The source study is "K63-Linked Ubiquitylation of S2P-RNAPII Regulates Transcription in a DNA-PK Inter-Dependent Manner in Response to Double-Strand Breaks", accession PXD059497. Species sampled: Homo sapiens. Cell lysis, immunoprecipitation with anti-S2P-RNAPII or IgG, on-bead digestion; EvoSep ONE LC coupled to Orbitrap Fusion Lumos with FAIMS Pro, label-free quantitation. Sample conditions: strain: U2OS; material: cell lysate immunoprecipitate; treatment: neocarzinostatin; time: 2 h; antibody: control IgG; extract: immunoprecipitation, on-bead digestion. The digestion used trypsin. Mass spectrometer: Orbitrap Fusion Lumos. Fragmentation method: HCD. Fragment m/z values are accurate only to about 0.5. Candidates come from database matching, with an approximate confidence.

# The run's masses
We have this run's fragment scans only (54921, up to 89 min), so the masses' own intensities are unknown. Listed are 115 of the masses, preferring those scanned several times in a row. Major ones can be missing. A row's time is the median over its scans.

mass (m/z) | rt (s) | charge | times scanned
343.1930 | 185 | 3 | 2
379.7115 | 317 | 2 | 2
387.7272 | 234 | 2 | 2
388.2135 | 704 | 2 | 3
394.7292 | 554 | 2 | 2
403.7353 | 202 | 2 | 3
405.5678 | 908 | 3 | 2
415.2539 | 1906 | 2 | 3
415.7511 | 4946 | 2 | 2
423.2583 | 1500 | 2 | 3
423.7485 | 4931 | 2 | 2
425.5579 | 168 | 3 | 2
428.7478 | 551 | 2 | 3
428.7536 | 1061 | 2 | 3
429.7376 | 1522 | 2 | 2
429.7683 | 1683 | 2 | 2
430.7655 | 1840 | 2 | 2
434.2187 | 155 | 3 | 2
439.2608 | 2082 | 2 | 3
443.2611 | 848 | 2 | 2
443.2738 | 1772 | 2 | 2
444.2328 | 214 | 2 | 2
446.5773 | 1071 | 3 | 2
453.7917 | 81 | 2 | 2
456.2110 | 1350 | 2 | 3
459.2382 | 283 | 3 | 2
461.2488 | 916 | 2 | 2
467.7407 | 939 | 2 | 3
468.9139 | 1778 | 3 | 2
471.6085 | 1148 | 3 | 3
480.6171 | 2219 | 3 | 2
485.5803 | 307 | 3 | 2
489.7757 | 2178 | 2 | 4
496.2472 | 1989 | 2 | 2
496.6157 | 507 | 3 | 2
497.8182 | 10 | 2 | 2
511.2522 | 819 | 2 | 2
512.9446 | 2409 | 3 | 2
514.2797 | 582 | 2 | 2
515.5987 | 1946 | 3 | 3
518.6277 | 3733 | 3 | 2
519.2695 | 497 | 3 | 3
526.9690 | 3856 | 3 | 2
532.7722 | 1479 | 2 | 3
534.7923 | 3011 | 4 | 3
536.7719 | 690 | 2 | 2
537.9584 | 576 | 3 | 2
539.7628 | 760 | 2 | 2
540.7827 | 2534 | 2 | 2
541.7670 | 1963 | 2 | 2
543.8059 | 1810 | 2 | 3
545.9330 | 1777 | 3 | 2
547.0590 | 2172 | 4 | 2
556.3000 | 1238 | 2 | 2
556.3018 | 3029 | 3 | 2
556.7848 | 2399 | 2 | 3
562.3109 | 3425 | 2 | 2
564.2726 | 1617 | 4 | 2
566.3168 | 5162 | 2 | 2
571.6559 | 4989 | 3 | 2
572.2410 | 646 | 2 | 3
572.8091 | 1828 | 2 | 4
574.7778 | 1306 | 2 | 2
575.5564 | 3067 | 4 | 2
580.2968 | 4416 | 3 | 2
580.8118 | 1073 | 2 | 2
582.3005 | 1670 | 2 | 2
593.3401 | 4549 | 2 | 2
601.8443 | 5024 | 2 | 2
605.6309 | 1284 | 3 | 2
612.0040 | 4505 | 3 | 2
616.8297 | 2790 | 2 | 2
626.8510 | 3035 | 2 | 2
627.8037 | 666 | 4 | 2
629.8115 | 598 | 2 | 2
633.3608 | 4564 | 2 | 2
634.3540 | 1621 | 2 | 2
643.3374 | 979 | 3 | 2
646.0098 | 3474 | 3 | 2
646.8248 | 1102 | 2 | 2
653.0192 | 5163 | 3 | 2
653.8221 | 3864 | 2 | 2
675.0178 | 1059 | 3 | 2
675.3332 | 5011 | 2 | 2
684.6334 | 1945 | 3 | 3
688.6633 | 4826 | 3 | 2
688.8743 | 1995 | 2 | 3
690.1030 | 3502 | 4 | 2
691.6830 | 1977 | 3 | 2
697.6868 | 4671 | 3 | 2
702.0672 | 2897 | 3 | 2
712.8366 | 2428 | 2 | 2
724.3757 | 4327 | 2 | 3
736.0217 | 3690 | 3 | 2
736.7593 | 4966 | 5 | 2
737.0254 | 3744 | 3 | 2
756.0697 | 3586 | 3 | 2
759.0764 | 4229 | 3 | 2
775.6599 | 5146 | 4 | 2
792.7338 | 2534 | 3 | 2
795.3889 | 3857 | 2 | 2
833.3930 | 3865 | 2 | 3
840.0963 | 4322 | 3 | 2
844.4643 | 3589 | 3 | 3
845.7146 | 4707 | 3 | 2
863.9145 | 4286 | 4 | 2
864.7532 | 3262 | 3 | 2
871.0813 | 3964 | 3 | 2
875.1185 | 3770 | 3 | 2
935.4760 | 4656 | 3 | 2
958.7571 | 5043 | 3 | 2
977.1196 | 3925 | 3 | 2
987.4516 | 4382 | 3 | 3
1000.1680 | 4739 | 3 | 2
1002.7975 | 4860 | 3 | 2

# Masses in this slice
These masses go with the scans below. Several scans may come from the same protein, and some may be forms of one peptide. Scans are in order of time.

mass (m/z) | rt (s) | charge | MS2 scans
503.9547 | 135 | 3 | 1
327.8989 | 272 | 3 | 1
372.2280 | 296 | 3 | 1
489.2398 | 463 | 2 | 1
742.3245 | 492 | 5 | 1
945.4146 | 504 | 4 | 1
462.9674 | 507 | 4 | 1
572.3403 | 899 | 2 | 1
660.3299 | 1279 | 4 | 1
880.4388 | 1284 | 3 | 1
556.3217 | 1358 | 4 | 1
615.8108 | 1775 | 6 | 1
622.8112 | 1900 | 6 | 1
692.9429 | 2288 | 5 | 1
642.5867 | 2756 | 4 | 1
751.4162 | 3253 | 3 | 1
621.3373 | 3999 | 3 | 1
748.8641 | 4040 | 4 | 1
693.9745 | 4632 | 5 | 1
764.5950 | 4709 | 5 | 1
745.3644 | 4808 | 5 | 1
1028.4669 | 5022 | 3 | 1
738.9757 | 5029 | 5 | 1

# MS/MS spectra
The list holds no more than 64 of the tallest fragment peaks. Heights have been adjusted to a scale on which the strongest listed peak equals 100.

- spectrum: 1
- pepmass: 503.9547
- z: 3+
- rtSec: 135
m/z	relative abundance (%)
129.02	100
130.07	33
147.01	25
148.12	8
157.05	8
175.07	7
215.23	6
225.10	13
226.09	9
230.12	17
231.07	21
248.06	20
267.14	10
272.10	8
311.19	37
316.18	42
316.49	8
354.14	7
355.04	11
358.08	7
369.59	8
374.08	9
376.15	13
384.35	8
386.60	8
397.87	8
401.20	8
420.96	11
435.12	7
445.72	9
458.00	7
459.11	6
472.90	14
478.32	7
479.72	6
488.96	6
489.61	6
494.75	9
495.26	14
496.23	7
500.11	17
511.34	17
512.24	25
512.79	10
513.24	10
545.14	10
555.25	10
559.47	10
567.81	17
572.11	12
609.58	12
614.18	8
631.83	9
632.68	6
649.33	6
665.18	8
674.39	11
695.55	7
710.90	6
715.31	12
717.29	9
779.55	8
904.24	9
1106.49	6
Fragment annotation: 129.02 = a1 or y1-H2O | 316.18 = b5-H2O++ | 147.01 = y1 | 512.24 = b4 | 231.07 = y2-NH3 | 248.06 = y2 | 500.11 = y8++ | 511.34 = b8++ | 567.81 = b9++ | 230.12 = y2-H2O | 495.26 = b4-NH3 | 376.15 = y3 | 715.31 = y6-NH3 | 631.83 = b10++ | 649.33 = b5
ID: RLNKHEENLKTK
Estimated confidence: 99%
Source protein: Large ribosomal subunit protein uL29 (RPL35, P42766)

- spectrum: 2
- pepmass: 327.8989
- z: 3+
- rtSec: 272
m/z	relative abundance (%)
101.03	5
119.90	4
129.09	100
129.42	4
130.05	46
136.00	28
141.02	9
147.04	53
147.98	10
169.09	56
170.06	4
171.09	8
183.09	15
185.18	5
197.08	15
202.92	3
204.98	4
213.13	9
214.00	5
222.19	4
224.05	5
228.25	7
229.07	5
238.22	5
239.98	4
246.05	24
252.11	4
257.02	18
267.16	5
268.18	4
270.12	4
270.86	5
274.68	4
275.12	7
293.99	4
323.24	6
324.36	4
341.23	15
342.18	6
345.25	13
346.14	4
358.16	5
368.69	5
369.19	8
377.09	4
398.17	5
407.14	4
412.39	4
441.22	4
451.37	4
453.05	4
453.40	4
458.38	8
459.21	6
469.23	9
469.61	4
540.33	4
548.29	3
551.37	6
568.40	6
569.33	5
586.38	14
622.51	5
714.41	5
Fragment annotation: 129.09 = y1-H2O | 169.09 = b2 | 147.04 = y1 | 246.05 = y2 | 586.38 = y5 | 345.25 = y3 | 213.13 = b6+++ | 141.02 = a2 | 369.19 = b7++ | 458.38 = y4 | 714.41 = y6
ID: APVKKLVVK
Estimated confidence: 99%
Source protein: Large ribosomal subunit protein eL22 (RPL22, P35268)

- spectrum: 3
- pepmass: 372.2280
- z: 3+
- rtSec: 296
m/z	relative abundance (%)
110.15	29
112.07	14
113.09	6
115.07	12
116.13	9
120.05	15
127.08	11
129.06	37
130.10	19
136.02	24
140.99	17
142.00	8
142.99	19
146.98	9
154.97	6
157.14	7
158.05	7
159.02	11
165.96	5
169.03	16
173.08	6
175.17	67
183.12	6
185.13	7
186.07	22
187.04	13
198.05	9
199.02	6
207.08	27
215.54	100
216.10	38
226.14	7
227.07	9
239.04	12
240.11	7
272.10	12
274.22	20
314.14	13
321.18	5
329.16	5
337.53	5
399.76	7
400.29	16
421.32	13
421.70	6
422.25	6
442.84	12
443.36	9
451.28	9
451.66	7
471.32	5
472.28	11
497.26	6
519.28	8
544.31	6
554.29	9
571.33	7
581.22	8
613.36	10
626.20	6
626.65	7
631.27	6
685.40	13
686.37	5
Fragment annotation: none
ID: unknown

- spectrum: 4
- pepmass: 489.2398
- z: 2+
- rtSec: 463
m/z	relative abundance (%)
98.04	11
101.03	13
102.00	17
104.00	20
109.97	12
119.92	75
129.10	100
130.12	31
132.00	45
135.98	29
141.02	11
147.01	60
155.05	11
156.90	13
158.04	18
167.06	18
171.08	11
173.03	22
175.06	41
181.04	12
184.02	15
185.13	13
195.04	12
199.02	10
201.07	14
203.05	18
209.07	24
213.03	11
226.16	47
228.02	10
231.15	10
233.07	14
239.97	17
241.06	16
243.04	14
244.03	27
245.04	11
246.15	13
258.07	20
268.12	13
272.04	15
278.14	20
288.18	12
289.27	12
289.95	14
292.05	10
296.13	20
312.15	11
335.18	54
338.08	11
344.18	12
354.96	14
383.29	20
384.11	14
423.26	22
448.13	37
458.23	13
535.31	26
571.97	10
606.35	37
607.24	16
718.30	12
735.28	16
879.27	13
Fragment annotation: 129.10 = y1-H2O | 147.01 = y1 | 335.18 = y3 | 226.16 = b2-NH3 | 606.35 = y6 | 448.13 = y4 | 535.31 = y5 | 278.14 = y2 | 104.00 = M immonium | 735.28 = y7 | 607.24 = y6 iso1 | 243.04 = b2 | 268.12 = y5++ | 344.18 = a3 | 718.30 = y7-NH3
ID: NQEASLGMK
Estimated confidence: 99%
Source protein: SPATS2-like protein (SPATS2L, Q9NUQ6)

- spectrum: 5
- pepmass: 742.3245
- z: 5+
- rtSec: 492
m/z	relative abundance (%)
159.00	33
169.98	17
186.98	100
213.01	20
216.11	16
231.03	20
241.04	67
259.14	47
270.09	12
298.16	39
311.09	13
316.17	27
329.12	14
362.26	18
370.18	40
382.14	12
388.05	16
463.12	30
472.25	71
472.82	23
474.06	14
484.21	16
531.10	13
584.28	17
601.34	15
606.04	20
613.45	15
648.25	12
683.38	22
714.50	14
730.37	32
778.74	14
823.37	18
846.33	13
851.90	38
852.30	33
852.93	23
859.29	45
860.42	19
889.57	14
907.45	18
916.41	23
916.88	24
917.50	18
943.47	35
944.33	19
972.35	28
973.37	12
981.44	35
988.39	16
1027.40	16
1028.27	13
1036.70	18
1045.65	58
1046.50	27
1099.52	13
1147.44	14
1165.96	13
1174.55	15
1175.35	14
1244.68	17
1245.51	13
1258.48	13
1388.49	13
Fragment annotation: 472.25 = y8++ | 1045.65 = y19++ | 859.29 = b8 | 851.90 = y16++ | 943.47 = y8 | 981.44 = y18++ | 730.37 = b7 | 916.41 = y17++ | 683.38 = y6 | 944.33 = y8 iso1 | 860.42 = b8 iso1 | 907.45 = y17-H2O++ or y25+++ | 362.26 = y3 | 823.37 = y15++ | 1036.70 = y28+++ or y19-H2O++ | 1244.68 = y11 | 584.28 = b6-NH3 | 988.39 = b9 | 1027.40 = b10-H2O | 601.34 = b6 | 1174.55 = b11 or y21++ | 329.12 = b3 | 311.09 = b3-H2O | 1245.51 = y11 iso1 | 846.33 = y7
ID: KAEQGSEEEGEGEEEEEEGGESKADDPYAHLSKK
Estimated confidence: 99%
Source protein: ATP-binding cassette sub-family F member 1 (ABCF1, Q8NE71)

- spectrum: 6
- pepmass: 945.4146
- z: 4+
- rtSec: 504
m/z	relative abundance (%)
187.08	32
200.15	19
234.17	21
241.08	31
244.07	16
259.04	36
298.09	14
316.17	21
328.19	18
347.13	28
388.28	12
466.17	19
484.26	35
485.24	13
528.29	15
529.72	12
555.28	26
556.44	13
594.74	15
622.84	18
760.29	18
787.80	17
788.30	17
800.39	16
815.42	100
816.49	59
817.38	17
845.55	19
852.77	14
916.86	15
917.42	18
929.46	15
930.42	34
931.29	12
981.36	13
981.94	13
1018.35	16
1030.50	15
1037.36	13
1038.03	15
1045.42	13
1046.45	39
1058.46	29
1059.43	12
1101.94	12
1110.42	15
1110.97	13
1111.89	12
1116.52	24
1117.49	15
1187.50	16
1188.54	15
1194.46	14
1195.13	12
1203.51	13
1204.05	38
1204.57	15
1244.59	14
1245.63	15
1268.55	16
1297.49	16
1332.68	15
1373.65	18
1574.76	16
Fragment annotation: 815.42 = y7 | 816.49 = y7 iso1 | 1046.45 = y19++ | 484.26 = y4 | 930.42 = y8 | 1058.46 = b10 | 347.13 = y3 | 555.28 = y5 | 1116.52 = y10 | 234.17 = y2 | 466.17 = y4-H2O or y8++ | 200.15 = b2 | 917.42 = y17++ | 622.84 = b12++ or y11++ | 328.19 = b3 | 1373.65 = b13 | 1187.50 = b11 | 1574.76 = y15 | 800.39 = b8 | 929.46 = b9 | 528.29 = b5 | 1110.42 = y20++ | 594.74 = b11++ | 1030.50 = a10 | 1188.54 = b11 iso1 | 1117.49 = y10 iso1 | 1244.59 = y11 or b12 | 1045.42 = y9 | 1203.51 = y22++ | 485.24 = y4 iso1 | 981.94 = y18++ | 556.44 = y5 iso1 | 931.29 = y8 iso1 | 1059.43 = b10 iso1 | 529.72 = b10++
ID: AKKAEQGSEEEGEGEEEEEEGGESKADDPYAHLSK
Estimated confidence: 99%
Source protein: ATP-binding cassette sub-family F member 1 (ABCF1, Q8NE71)

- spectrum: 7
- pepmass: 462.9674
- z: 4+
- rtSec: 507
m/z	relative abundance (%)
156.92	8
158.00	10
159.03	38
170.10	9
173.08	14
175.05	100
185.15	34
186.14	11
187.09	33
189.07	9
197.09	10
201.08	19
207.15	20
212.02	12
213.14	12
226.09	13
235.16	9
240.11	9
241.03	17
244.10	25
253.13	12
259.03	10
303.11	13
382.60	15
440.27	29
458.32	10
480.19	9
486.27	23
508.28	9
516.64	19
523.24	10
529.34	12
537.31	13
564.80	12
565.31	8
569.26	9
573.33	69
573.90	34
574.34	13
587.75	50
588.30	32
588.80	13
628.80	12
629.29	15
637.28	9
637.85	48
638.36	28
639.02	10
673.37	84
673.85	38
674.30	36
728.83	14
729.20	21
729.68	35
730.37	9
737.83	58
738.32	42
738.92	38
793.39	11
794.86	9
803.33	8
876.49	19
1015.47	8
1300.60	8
Fragment annotation: 175.05 = y1 | 673.37 = y10++ | 573.33 = y8++ | 737.83 = y11++ | 637.85 = y9++ | 440.27 = y3 | 729.20 = y5 | 876.49 = y6 | 516.64 = y7++ or b13+++ | 303.11 = y2 | 158.00 = y1-NH3 | 569.26 = y4 | 189.07 = b2
ID: MGGEEAEIRFC(+57.02)EHKR
Estimated confidence: 99%
Source protein: ATP-dependent RNA helicase A (DHX9, Q08211)

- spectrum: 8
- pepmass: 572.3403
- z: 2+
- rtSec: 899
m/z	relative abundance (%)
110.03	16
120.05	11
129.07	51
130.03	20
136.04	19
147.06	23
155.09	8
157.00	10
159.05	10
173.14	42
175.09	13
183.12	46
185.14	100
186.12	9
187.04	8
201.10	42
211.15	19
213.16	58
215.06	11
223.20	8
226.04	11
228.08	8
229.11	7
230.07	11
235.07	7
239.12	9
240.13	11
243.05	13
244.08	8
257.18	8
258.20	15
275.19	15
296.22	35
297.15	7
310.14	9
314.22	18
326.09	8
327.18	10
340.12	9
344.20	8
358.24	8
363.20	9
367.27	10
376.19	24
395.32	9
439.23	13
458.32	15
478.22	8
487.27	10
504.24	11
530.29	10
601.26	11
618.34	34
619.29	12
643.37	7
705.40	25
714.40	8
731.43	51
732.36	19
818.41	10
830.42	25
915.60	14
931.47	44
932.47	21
Fragment annotation: 185.14 = a2 | 213.16 = b2 | 129.07 = y1-H2O | 731.43 = y6 | 931.47 = y8 | 296.22 = b3-H2O | 618.34 = y5 | 830.42 = y7 | 376.19 = y3 | 147.06 = y1 | 932.47 = y8 iso1 | 732.36 = y6 iso1 | 314.22 = b3 | 275.19 = y2 | 619.29 = y5 iso1 | 601.26 = y5-NH3 | 504.24 = y4 | 487.27 = y4-NH3 | 395.32 = b4-H2O | 257.18 = y2-H2O | 714.40 = y6-NH3 | 358.24 = y3-H2O
ID: VLTVINQTQK
Estimated confidence: 99%
Source protein: Large ribosomal subunit protein uL29 (RPL35, P42766)

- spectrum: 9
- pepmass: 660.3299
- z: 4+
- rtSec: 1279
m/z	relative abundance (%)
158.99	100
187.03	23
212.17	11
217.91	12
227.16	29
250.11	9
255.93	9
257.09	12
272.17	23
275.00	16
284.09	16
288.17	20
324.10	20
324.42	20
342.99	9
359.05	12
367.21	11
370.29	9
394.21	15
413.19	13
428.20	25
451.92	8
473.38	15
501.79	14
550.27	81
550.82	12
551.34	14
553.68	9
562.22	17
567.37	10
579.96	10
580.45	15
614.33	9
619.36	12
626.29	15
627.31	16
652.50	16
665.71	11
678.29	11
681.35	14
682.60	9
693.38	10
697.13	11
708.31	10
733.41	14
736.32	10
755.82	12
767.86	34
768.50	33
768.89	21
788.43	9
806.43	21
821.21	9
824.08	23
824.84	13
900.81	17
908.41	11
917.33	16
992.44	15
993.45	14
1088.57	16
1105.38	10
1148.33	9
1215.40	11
Fragment annotation: 158.99 = W immonium | 767.86 = y15++ | 824.08 = y16++ | 806.43 = b7 | 562.22 = b5-H2O | 917.33 = y17++ | 1088.57 = y10 | 992.44 = b8 | 580.45 = b5 | 473.38 = y4 | 257.09 = b2 | 1105.38 = b9 | 788.43 = b7-H2O
ID: QQPPEPEWIGDGESTSPSDKVVKK
Estimated confidence: 99%
Source protein: ATP-binding cassette sub-family F member 1 (ABCF1, Q8NE71)

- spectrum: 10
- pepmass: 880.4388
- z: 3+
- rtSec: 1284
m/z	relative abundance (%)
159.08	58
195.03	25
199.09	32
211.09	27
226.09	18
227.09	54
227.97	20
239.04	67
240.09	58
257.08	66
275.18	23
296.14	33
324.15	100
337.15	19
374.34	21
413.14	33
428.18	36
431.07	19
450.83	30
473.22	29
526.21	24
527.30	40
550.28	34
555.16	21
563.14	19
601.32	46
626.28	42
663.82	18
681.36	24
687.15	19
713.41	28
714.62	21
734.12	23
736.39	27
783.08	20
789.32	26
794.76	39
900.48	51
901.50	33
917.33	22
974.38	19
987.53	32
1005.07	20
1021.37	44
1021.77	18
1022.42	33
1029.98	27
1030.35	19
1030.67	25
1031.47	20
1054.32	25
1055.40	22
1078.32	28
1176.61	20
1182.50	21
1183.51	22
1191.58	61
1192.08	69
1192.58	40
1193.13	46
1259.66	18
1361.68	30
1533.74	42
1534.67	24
Fragment annotation: 1192.08 = y22++ | 239.04 = b2-H2O | 257.08 = b2 | 159.08 = W immonium | 900.48 = y8 | 601.32 = y5 | 1533.74 = y15 | 794.76 = y22+++ | 901.50 = y8 iso1 | 987.53 = y9 | 450.83 = y8++ | 1361.68 = y13 | 473.22 = y4 | 1029.98 = y19++ | 789.32 = b7-NH3 | 1534.67 = y15 iso1 | 681.36 = y13++ | 275.18 = y2 | 917.33 = y17++ | 1182.50 = b22++ or y22-H2O++ | 374.34 = y3 | 337.15 = b3-NH3 | 563.14 = b5-NH3 | 974.38 = b8-H2O | 687.15 = y19+++ | 226.09 = b4++
ID: QQPPEPEWIGDGESTSPSDKVVKK via the M+1 peak
Estimated confidence: 99%
Source protein: ATP-binding cassette sub-family F member 1 (ABCF1, Q8NE71)

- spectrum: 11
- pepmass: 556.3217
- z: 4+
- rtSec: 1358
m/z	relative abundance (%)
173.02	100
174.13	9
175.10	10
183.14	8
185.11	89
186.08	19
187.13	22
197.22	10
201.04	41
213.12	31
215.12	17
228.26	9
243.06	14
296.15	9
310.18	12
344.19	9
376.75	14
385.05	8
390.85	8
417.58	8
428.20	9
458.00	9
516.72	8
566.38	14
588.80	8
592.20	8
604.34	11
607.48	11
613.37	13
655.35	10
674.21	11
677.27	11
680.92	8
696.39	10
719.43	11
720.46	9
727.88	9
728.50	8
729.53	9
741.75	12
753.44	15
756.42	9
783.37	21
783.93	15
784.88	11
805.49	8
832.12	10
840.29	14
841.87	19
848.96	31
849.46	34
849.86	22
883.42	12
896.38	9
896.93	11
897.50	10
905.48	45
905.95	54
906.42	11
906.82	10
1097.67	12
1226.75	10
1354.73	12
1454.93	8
Fragment annotation: 185.11 = a2 | 905.95 = y14++ | 849.46 = y13++ | 213.12 = b2 | 613.37 = y9++ | 1097.67 = y8 | 741.75 = b13++ or y5 | 310.18 = y2 | 883.42 = b15++ | 677.27 = y10++ | 604.34 = y14+++ or y9-H2O++ | 296.15 = b3-H2O | 727.88 = y11++ | 1454.93 = y11
ID: VLTVINQTQKENLRKFYK
Estimated confidence: 99%
Source protein: Large ribosomal subunit protein uL29 (RPL35, P42766)

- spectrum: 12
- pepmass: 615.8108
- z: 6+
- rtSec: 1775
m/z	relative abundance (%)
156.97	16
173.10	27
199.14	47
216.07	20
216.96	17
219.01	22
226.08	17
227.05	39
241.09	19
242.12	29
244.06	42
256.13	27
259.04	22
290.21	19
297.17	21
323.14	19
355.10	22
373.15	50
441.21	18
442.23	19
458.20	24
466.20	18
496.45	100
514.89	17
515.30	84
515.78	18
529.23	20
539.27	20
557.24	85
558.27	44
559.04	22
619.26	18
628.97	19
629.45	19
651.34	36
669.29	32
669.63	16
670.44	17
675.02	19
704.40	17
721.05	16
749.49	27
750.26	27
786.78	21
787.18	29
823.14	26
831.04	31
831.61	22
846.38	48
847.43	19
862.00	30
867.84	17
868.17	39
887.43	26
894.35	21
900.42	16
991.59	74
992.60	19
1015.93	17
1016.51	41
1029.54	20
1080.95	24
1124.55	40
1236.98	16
Fragment annotation: 496.45 = y9++ | 557.24 = b6 | 991.59 = y9 | 373.15 = y3 | 846.38 = b9 | 651.34 = y6-H2O | 669.29 = y6 | 458.20 = b5 | 1080.95 = y18++ | 259.04 = y2-NH3 or a3 | 355.10 = y3-H2O | 539.27 = b6-H2O | 529.23 = a6 | 847.43 = b9 iso1 | 992.60 = y9 iso1 | 441.21 = b5-NH3 | 1015.93 = y17++ | 704.40 = b7
ID: TKGGNVFAALIQDQSEEEEEEEKHPPKPAKPEK
Estimated confidence: 90%
Source protein: ATP-binding cassette sub-family F member 1 (ABCF1, Q8NE71)

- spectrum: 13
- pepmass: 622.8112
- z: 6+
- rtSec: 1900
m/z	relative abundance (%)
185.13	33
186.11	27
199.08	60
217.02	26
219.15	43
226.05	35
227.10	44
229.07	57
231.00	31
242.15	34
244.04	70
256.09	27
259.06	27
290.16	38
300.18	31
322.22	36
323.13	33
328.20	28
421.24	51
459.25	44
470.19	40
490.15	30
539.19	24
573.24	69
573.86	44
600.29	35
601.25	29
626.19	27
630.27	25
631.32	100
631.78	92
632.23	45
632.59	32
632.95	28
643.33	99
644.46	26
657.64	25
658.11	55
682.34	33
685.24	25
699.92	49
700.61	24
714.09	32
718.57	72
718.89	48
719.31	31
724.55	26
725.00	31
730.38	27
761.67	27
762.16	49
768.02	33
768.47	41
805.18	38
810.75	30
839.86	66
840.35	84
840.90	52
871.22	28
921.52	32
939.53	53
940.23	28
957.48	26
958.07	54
Fragment annotation: 643.33 = y5 | 229.07 = b3 | 939.53 = y8 | 768.02 = y19+++ | 725.00 = y18+++ | 810.75 = y20+++ | 328.20 = b4 | 730.38 = b8 | 957.48 = y16++ | 644.46 = y5 iso1
ID: GGNVFAALIQDQSEEEEEEEKHPPKPAKPEKNR via the M+1 peak
Estimated confidence: 90%
Source protein: ATP-binding cassette sub-family F member 1 (ABCF1, Q8NE71)

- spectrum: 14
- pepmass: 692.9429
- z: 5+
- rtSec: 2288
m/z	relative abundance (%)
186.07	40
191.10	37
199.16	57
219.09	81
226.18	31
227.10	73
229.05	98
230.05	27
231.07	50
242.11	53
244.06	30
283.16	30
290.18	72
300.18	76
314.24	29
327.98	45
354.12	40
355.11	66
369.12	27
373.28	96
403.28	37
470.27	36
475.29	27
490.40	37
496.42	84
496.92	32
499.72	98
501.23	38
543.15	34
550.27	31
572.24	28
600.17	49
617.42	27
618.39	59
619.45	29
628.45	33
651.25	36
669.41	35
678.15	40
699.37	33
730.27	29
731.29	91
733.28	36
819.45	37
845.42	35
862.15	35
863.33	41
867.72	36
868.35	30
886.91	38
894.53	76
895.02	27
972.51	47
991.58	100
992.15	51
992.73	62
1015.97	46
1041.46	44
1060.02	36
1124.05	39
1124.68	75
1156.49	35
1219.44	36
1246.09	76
Compared with scan 12, the neutral mass is about 229.14 Da lighter. The peaks in common include scan 12's y3, y6, y9 and y17++. Moved by the same mass: that scan's b5 to 229.05 (b3 here), b7 to 475.29 (b5 here), b9 to 617.42 (b7 here).
Fragment annotation: 991.58 = y9 | 229.05 = b3 | 373.28 = y3 | 894.53 = y8 | 1015.97 = y17++ | 1124.05 = y19++ | 886.91 = y15++ | 501.23 = y4 | 669.41 = y6 | 730.27 = b8 | 572.24 = y5 | 475.29 = b5 | 617.42 = b7
ID: GGNVFAALIQDQSEEEEEEEKHPPKPAKPEK
Estimated confidence: 98%
Source protein: ATP-binding cassette sub-family F member 1 (ABCF1, Q8NE71)

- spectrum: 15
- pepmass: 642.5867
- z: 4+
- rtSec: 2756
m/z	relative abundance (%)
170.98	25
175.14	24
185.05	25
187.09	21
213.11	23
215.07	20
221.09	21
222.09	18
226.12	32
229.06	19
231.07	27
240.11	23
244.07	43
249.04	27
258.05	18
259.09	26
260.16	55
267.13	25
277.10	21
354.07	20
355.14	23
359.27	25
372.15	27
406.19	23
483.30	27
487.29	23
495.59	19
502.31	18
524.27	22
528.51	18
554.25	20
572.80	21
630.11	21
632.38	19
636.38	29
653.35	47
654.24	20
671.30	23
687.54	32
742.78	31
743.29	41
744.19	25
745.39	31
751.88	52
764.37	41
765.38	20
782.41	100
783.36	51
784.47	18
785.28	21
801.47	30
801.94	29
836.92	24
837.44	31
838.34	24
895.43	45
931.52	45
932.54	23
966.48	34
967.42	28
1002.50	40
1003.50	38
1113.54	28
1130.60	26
Fragment annotation: 782.41 = b6 | 260.16 = y2 | 751.88 = y13++ | 653.35 = b5 | 895.43 = b7 | 931.52 = y8 | 764.37 = b6-H2O | 1002.50 = y9 | 966.48 = b8 | 687.54 = y12++ | 745.39 = y6 | 837.44 = y15++ | 801.47 = y14++ | 1113.54 = y10-NH3 | 1130.60 = y10 | 359.27 = y3 | 213.11 = b2-NH3 | 932.54 = y8 iso1 | 487.29 = y4 | 524.27 = b4 | 630.11 = y11++ | 654.24 = b5 iso1 | 765.38 = b6-H2O iso1
ID: KTFFEELAVEDKQAGEEEKVLK
Estimated confidence: 99%
Source protein: ATP-binding cassette sub-family F member 1 (ABCF1, Q8NE71)

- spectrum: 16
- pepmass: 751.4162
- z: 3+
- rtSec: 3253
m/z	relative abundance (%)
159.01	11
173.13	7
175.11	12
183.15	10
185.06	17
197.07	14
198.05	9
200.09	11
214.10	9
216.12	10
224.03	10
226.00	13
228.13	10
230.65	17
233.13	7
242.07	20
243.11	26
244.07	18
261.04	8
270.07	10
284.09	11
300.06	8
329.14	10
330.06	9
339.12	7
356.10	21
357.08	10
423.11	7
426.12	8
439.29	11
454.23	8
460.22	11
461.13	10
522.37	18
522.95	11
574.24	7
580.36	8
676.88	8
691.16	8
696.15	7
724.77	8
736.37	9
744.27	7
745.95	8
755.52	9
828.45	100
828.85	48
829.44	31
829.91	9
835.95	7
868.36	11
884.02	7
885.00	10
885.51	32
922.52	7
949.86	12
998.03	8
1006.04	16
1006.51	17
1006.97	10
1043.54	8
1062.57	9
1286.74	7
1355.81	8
Fragment annotation: 828.45 = y15++ | 356.10 = b3 | 242.07 = b2 | 522.37 = y9++ | 1006.51 = y18++ | 230.65 = y3++ | 175.11 = y1 | 460.22 = y3 | 224.03 = b2-H2O | 885.00 = y16++ | 1062.57 = y19++ | 736.37 = y13++ | 214.10 = a2 | 1043.54 = y9 | 339.12 = b3-NH3
ID: KLNQLPSVTLDAVLQGDRER
Estimated confidence: 90%
Source protein: Histone-lysine N-methyltransferase, H3 lysine-36 specific (NSD1, Q96L73)

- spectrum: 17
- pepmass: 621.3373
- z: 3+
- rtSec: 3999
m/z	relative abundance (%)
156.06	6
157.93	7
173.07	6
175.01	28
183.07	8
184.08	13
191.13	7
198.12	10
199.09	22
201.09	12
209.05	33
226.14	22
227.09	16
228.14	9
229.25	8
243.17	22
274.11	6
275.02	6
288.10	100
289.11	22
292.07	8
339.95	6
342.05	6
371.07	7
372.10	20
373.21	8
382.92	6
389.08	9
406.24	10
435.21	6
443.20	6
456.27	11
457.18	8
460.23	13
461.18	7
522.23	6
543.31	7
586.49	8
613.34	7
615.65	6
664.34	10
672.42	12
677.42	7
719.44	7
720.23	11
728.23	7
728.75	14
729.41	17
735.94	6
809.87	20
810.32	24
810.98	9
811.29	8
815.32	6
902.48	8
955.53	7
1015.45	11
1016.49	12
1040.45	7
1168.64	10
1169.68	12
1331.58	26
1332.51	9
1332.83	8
Fragment annotation: 288.10 = y2 | 175.01 = y1 | 810.32 = y13++ | 226.14 = b2-NH3 | 243.17 = b2 | 372.10 = y6++ | 728.75 = y12++ | 406.24 = b3 | 664.34 = y11++ | 389.08 = b3-NH3 or b6++ | 613.34 = y5-NH3 | 719.44 = y12-H2O++ | 157.93 = y1-NH3 | 543.31 = y9++
ID: NKYQELINDIARDIR via the M+1 peak
Estimated confidence: 99%
Source protein: Ras GTPase-activating-like protein IQGAP1 (IQGAP1, P46940)

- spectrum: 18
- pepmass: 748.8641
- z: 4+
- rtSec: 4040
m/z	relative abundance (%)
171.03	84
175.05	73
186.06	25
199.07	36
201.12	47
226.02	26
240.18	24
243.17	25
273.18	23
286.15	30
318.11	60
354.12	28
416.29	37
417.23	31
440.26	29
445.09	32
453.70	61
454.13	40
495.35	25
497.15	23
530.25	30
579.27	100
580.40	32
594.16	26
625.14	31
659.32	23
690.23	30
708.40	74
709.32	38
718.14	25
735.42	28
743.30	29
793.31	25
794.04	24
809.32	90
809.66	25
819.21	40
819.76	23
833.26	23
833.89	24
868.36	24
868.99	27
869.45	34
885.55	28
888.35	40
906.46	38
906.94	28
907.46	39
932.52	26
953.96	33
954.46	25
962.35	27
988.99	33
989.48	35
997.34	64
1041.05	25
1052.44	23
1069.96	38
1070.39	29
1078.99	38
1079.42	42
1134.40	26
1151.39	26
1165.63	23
Fragment annotation: 579.27 = y4 or b5 | 809.32 = y6 | 171.03 = b2 | 708.40 = y5 | 175.05 = y1 | 997.34 = y16++ | 453.70 = y7++ | 318.11 = b3 | 1079.42 = y17++ | 906.46 = y7 | 709.32 = y5 iso1 | 416.29 = y3 | 690.23 = b6-NH3 or y5-H2O | 286.15 = y2-NH3 | 962.35 = y15++ | 833.89 = y13++ | 1052.44 = b9-NH3
ID: IGFFNQQYAEQLRMEETPTEYLQR via the M+1 peak
Estimated confidence: 98%
Source protein: ATP-binding cassette sub-family F member 1 (ABCF1, Q8NE71)

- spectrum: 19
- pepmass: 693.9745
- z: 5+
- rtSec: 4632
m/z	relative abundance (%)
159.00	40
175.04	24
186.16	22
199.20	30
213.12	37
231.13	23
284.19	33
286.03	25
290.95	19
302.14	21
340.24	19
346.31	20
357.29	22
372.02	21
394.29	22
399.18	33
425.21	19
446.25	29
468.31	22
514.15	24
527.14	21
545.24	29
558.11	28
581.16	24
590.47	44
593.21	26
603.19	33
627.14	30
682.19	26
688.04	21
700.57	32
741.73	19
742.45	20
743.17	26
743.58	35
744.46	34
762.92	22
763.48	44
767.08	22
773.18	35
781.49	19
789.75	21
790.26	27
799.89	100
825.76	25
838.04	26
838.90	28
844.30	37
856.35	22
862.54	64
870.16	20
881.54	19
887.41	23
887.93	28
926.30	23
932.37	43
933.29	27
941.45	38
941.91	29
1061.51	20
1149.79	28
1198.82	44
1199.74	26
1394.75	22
Fragment annotation: 799.89 = y21+++ | 1198.82 = y11 or y21++ | 590.47 = y16+++ | 932.37 = y9 | 159.00 = W immonium | 941.45 = y17++ | 743.58 = b7 | 446.25 = y4 | 790.26 = y7 | 933.29 = y9 iso1 | 175.04 = y1 | 856.35 = b8 | 1061.51 = y10
ID: KVQSDGQIVLVDDWIKLQISHEAAAC(+57.02)ITGLR via the M+2 peak
Estimated confidence: 85%
Competing matches: none of these (15%)
Source protein: ATP-dependent RNA helicase A (DHX9, Q08211)

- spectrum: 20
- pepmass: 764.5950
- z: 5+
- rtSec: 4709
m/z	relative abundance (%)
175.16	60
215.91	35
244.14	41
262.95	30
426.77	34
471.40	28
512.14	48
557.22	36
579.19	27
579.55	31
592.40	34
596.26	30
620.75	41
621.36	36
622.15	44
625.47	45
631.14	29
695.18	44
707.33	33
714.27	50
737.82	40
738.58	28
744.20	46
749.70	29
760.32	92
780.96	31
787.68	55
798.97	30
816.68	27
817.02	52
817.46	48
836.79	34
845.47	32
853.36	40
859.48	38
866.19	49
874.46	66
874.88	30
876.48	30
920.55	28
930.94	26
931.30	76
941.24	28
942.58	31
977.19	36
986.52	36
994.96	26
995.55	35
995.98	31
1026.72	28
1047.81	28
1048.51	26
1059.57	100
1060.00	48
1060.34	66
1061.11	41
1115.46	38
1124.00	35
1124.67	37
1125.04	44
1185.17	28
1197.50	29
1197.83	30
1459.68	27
Fragment annotation: 1059.57 = y17++ | 175.16 = y1 | 714.27 = y6 | 512.14 = b4 | 625.47 = b5 | 620.75 = y15+++ | 853.36 = b7 | 1124.00 = y18++ | 995.55 = y16++ | 592.40 = b10++ | 836.79 = y20+++ | 1197.50 = y19++ | 749.70 = y18+++ | 816.68 = y13++ | 930.94 = y15++
ID: KFVHLLDQSDQDFQEELDLMKMREEVITLIR
Estimated confidence: 99%
Source protein: Ras GTPase-activating-like protein IQGAP1 (IQGAP1, P46940)

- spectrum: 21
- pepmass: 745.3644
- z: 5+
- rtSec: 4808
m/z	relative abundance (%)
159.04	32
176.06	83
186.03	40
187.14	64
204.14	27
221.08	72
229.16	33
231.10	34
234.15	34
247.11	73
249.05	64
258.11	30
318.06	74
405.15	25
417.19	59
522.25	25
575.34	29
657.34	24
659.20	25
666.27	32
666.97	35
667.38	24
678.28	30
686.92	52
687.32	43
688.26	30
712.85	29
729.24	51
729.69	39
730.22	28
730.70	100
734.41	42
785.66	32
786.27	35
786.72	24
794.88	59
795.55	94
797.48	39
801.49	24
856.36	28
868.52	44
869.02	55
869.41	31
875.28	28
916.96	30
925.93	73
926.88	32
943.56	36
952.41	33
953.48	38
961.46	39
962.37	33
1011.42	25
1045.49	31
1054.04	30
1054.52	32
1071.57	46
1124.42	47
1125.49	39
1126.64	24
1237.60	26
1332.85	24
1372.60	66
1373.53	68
Fragment annotation: 318.06 = y3 | 221.08 = a2 | 1373.53 = b12 iso1 | 1372.60 = b12 | 249.05 = b2 | 794.88 = y13++ | 417.19 = y4 | 686.92 = b12++ | 1071.57 = y9 | 186.03 = y2-H2O | 961.46 = y16++ | 943.56 = y8 | 231.10 = b2-H2O | 1054.04 = y18++ | 875.28 = b7 | 204.14 = y2
ID: FTLDC(+57.02)THPVEDGIMDAANFEQFLQERIKVNGK
Estimated confidence: 90%
Source protein: Large ribosomal subunit protein eL22 (RPL22, P35268)

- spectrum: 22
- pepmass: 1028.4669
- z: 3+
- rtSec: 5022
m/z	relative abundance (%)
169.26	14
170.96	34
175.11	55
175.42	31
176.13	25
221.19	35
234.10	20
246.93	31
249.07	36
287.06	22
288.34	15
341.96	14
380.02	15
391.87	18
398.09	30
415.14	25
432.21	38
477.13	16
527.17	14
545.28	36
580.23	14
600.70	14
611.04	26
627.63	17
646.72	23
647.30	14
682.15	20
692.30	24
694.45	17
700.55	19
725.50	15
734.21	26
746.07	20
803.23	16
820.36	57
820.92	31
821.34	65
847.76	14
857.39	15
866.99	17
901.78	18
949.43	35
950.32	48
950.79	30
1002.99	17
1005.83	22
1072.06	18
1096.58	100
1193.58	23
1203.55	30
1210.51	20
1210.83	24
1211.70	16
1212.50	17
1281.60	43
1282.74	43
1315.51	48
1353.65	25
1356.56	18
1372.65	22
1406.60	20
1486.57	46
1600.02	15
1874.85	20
Relative to scan 21, this peptide measures about 639.41 Da lighter. Recurring here: scan 21's b2 and b12. Shifted by that mass: that scan's y9 to 432.21 (y3 here).
Fragment annotation: 1096.58 = y8 | 820.36 = y6 | 175.11 = y1 | 1315.51 = b11 | 1282.74 = y10 iso1 | 1281.60 = y10 | 432.21 = y3 | 545.28 = y4 | 249.07 = b2 | 221.19 = a2 | 949.43 = y7 | 415.14 = y3-NH3 | 692.30 = y5 | 1193.58 = y9-NH3 | 287.06 = y2-NH3 | 1372.65 = b12 | 1210.51 = y9 | 901.78 = b16++ | 477.13 = b4 | 857.39 = b7-H2O or b15-H2O++ | 600.70 = b10++
ID: FTLDC(+57.02)THPVEDGIMDAANFEQFLQER
Estimated confidence: 99%
Source protein: Large ribosomal subunit protein eL22 (RPL22, P35268)

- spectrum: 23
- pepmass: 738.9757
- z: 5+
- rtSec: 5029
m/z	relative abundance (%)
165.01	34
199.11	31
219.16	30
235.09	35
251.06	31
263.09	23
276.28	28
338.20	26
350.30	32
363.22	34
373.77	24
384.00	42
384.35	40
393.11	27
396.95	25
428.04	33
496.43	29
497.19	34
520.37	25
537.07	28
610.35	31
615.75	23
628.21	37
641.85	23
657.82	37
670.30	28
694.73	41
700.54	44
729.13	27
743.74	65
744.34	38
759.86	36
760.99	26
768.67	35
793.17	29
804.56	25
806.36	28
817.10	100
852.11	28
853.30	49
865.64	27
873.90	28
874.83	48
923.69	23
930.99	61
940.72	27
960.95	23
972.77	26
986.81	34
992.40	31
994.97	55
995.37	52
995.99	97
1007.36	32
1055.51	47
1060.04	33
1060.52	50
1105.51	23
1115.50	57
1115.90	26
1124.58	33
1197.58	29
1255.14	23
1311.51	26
Relative to scan 20, the neutral mass is about 128.10 Da lighter. Shared peaks include scan 20's y15++, y17++ and y19++. Shifted by that mass: scan 20's b4 to 384.00 (b3 here), b5 to 497.19 (b4 here).
Fragment annotation: 930.99 = y15++ | 994.97 = y16++ | 853.30 = b7 | 1055.51 = b9 | 384.00 = b3 | 759.86 = y12++ | 363.22 = b6++ | 497.19 = b4 | 1060.04 = y17++ | 610.35 = b5 | 219.16 = a2 | 1197.58 = y19++ | 852.11 = b14++ | 972.77 = b16++ or y8 | 1255.14 = y20++
ID: FVHLLDQSDQDFQEELDLMKMREEVITLIR
Estimated confidence: 99%
Source protein: Ras GTPase-activating-like protein IQGAP1 (IQGAP1, P46940)

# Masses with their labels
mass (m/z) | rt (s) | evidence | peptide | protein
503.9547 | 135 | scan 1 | RLNKHEENLKTK | RPL35
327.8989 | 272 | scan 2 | APVKKLVVK | RPL22
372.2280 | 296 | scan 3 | no label | -
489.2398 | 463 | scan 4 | NQEASLGMK | SPATS2L
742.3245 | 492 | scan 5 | KAEQGSEEEGEGEEEEEEGGESKADDPYAHLSKK | ABCF1
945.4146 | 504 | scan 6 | AKKAEQGSEEEGEGEEEEEEGGESKADDPYAHLSK | ABCF1
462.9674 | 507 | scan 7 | MGGEEAEIRFC(+57.02)EHKR | DHX9
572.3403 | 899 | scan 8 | VLTVINQTQK | RPL35
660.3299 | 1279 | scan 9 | QQPPEPEWIGDGESTSPSDKVVKK | ABCF1
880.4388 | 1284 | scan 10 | QQPPEPEWIGDGESTSPSDKVVKK via the M+1 peak | ABCF1
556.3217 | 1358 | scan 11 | VLTVINQTQKENLRKFYK | RPL35
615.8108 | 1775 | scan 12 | TKGGNVFAALIQDQSEEEEEEEKHPPKPAKPEK | ABCF1
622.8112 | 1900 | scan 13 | GGNVFAALIQDQSEEEEEEEKHPPKPAKPEKNR via the M+1 peak | ABCF1
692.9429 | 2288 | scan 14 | GGNVFAALIQDQSEEEEEEEKHPPKPAKPEK | ABCF1
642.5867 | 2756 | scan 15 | KTFFEELAVEDKQAGEEEKVLK | ABCF1
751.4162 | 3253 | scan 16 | KLNQLPSVTLDAVLQGDRER | NSD1
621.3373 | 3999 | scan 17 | NKYQELINDIARDIR via the M+1 peak | IQGAP1
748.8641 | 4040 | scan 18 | IGFFNQQYAEQLRMEETPTEYLQR via the M+1 peak | ABCF1
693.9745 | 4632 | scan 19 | KVQSDGQIVLVDDWIKLQISHEAAAC(+57.02)ITGLR via the M+2 peak | DHX9
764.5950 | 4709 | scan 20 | KFVHLLDQSDQDFQEELDLMKMREEVITLIR | IQGAP1
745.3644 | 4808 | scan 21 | FTLDC(+57.02)THPVEDGIMDAANFEQFLQERIKVNGK | RPL22
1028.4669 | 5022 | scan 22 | FTLDC(+57.02)THPVEDGIMDAANFEQFLQER | RPL22
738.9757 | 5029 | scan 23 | FVHLLDQSDQDFQEELDLMKMREEVITLIR | IQGAP1

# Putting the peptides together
- Scans 1, 8 and 11: 3 peptides of Large ribosomal subunit protein uL29 (RPL35, P42766). These scans cover residues 57-74 and 94-105 of its 123 residues.
- Scans 2, 21 and 22: 3 peptides of Large ribosomal subunit protein eL22 (RPL22, P35268). These scans cover residues 2-10 and 21-52 of its 128 residues.
- Scans 5, 6, 9, 10, 12, 13, 14, 15 and 18: 8 peptides of ATP-binding cassette sub-family F member 1 (ABCF1, Q8NE71). These scans cover residues 7-30, 39-60, 126-160, 221-256 and 690-713 of its 845 residues.
- Scans 7 and 19: 2 peptides of ATP-dependent RNA helicase A (DHX9, Q08211). These scans cover residues 930-944 and 1074-1104 of its 1270 residues.
- Scans 17, 20 and 23: 3 peptides of Ras GTPase-activating-like protein IQGAP1 (IQGAP1, P46940). These scans cover residues 871-901 and 1476-1490 of its 1657 residues.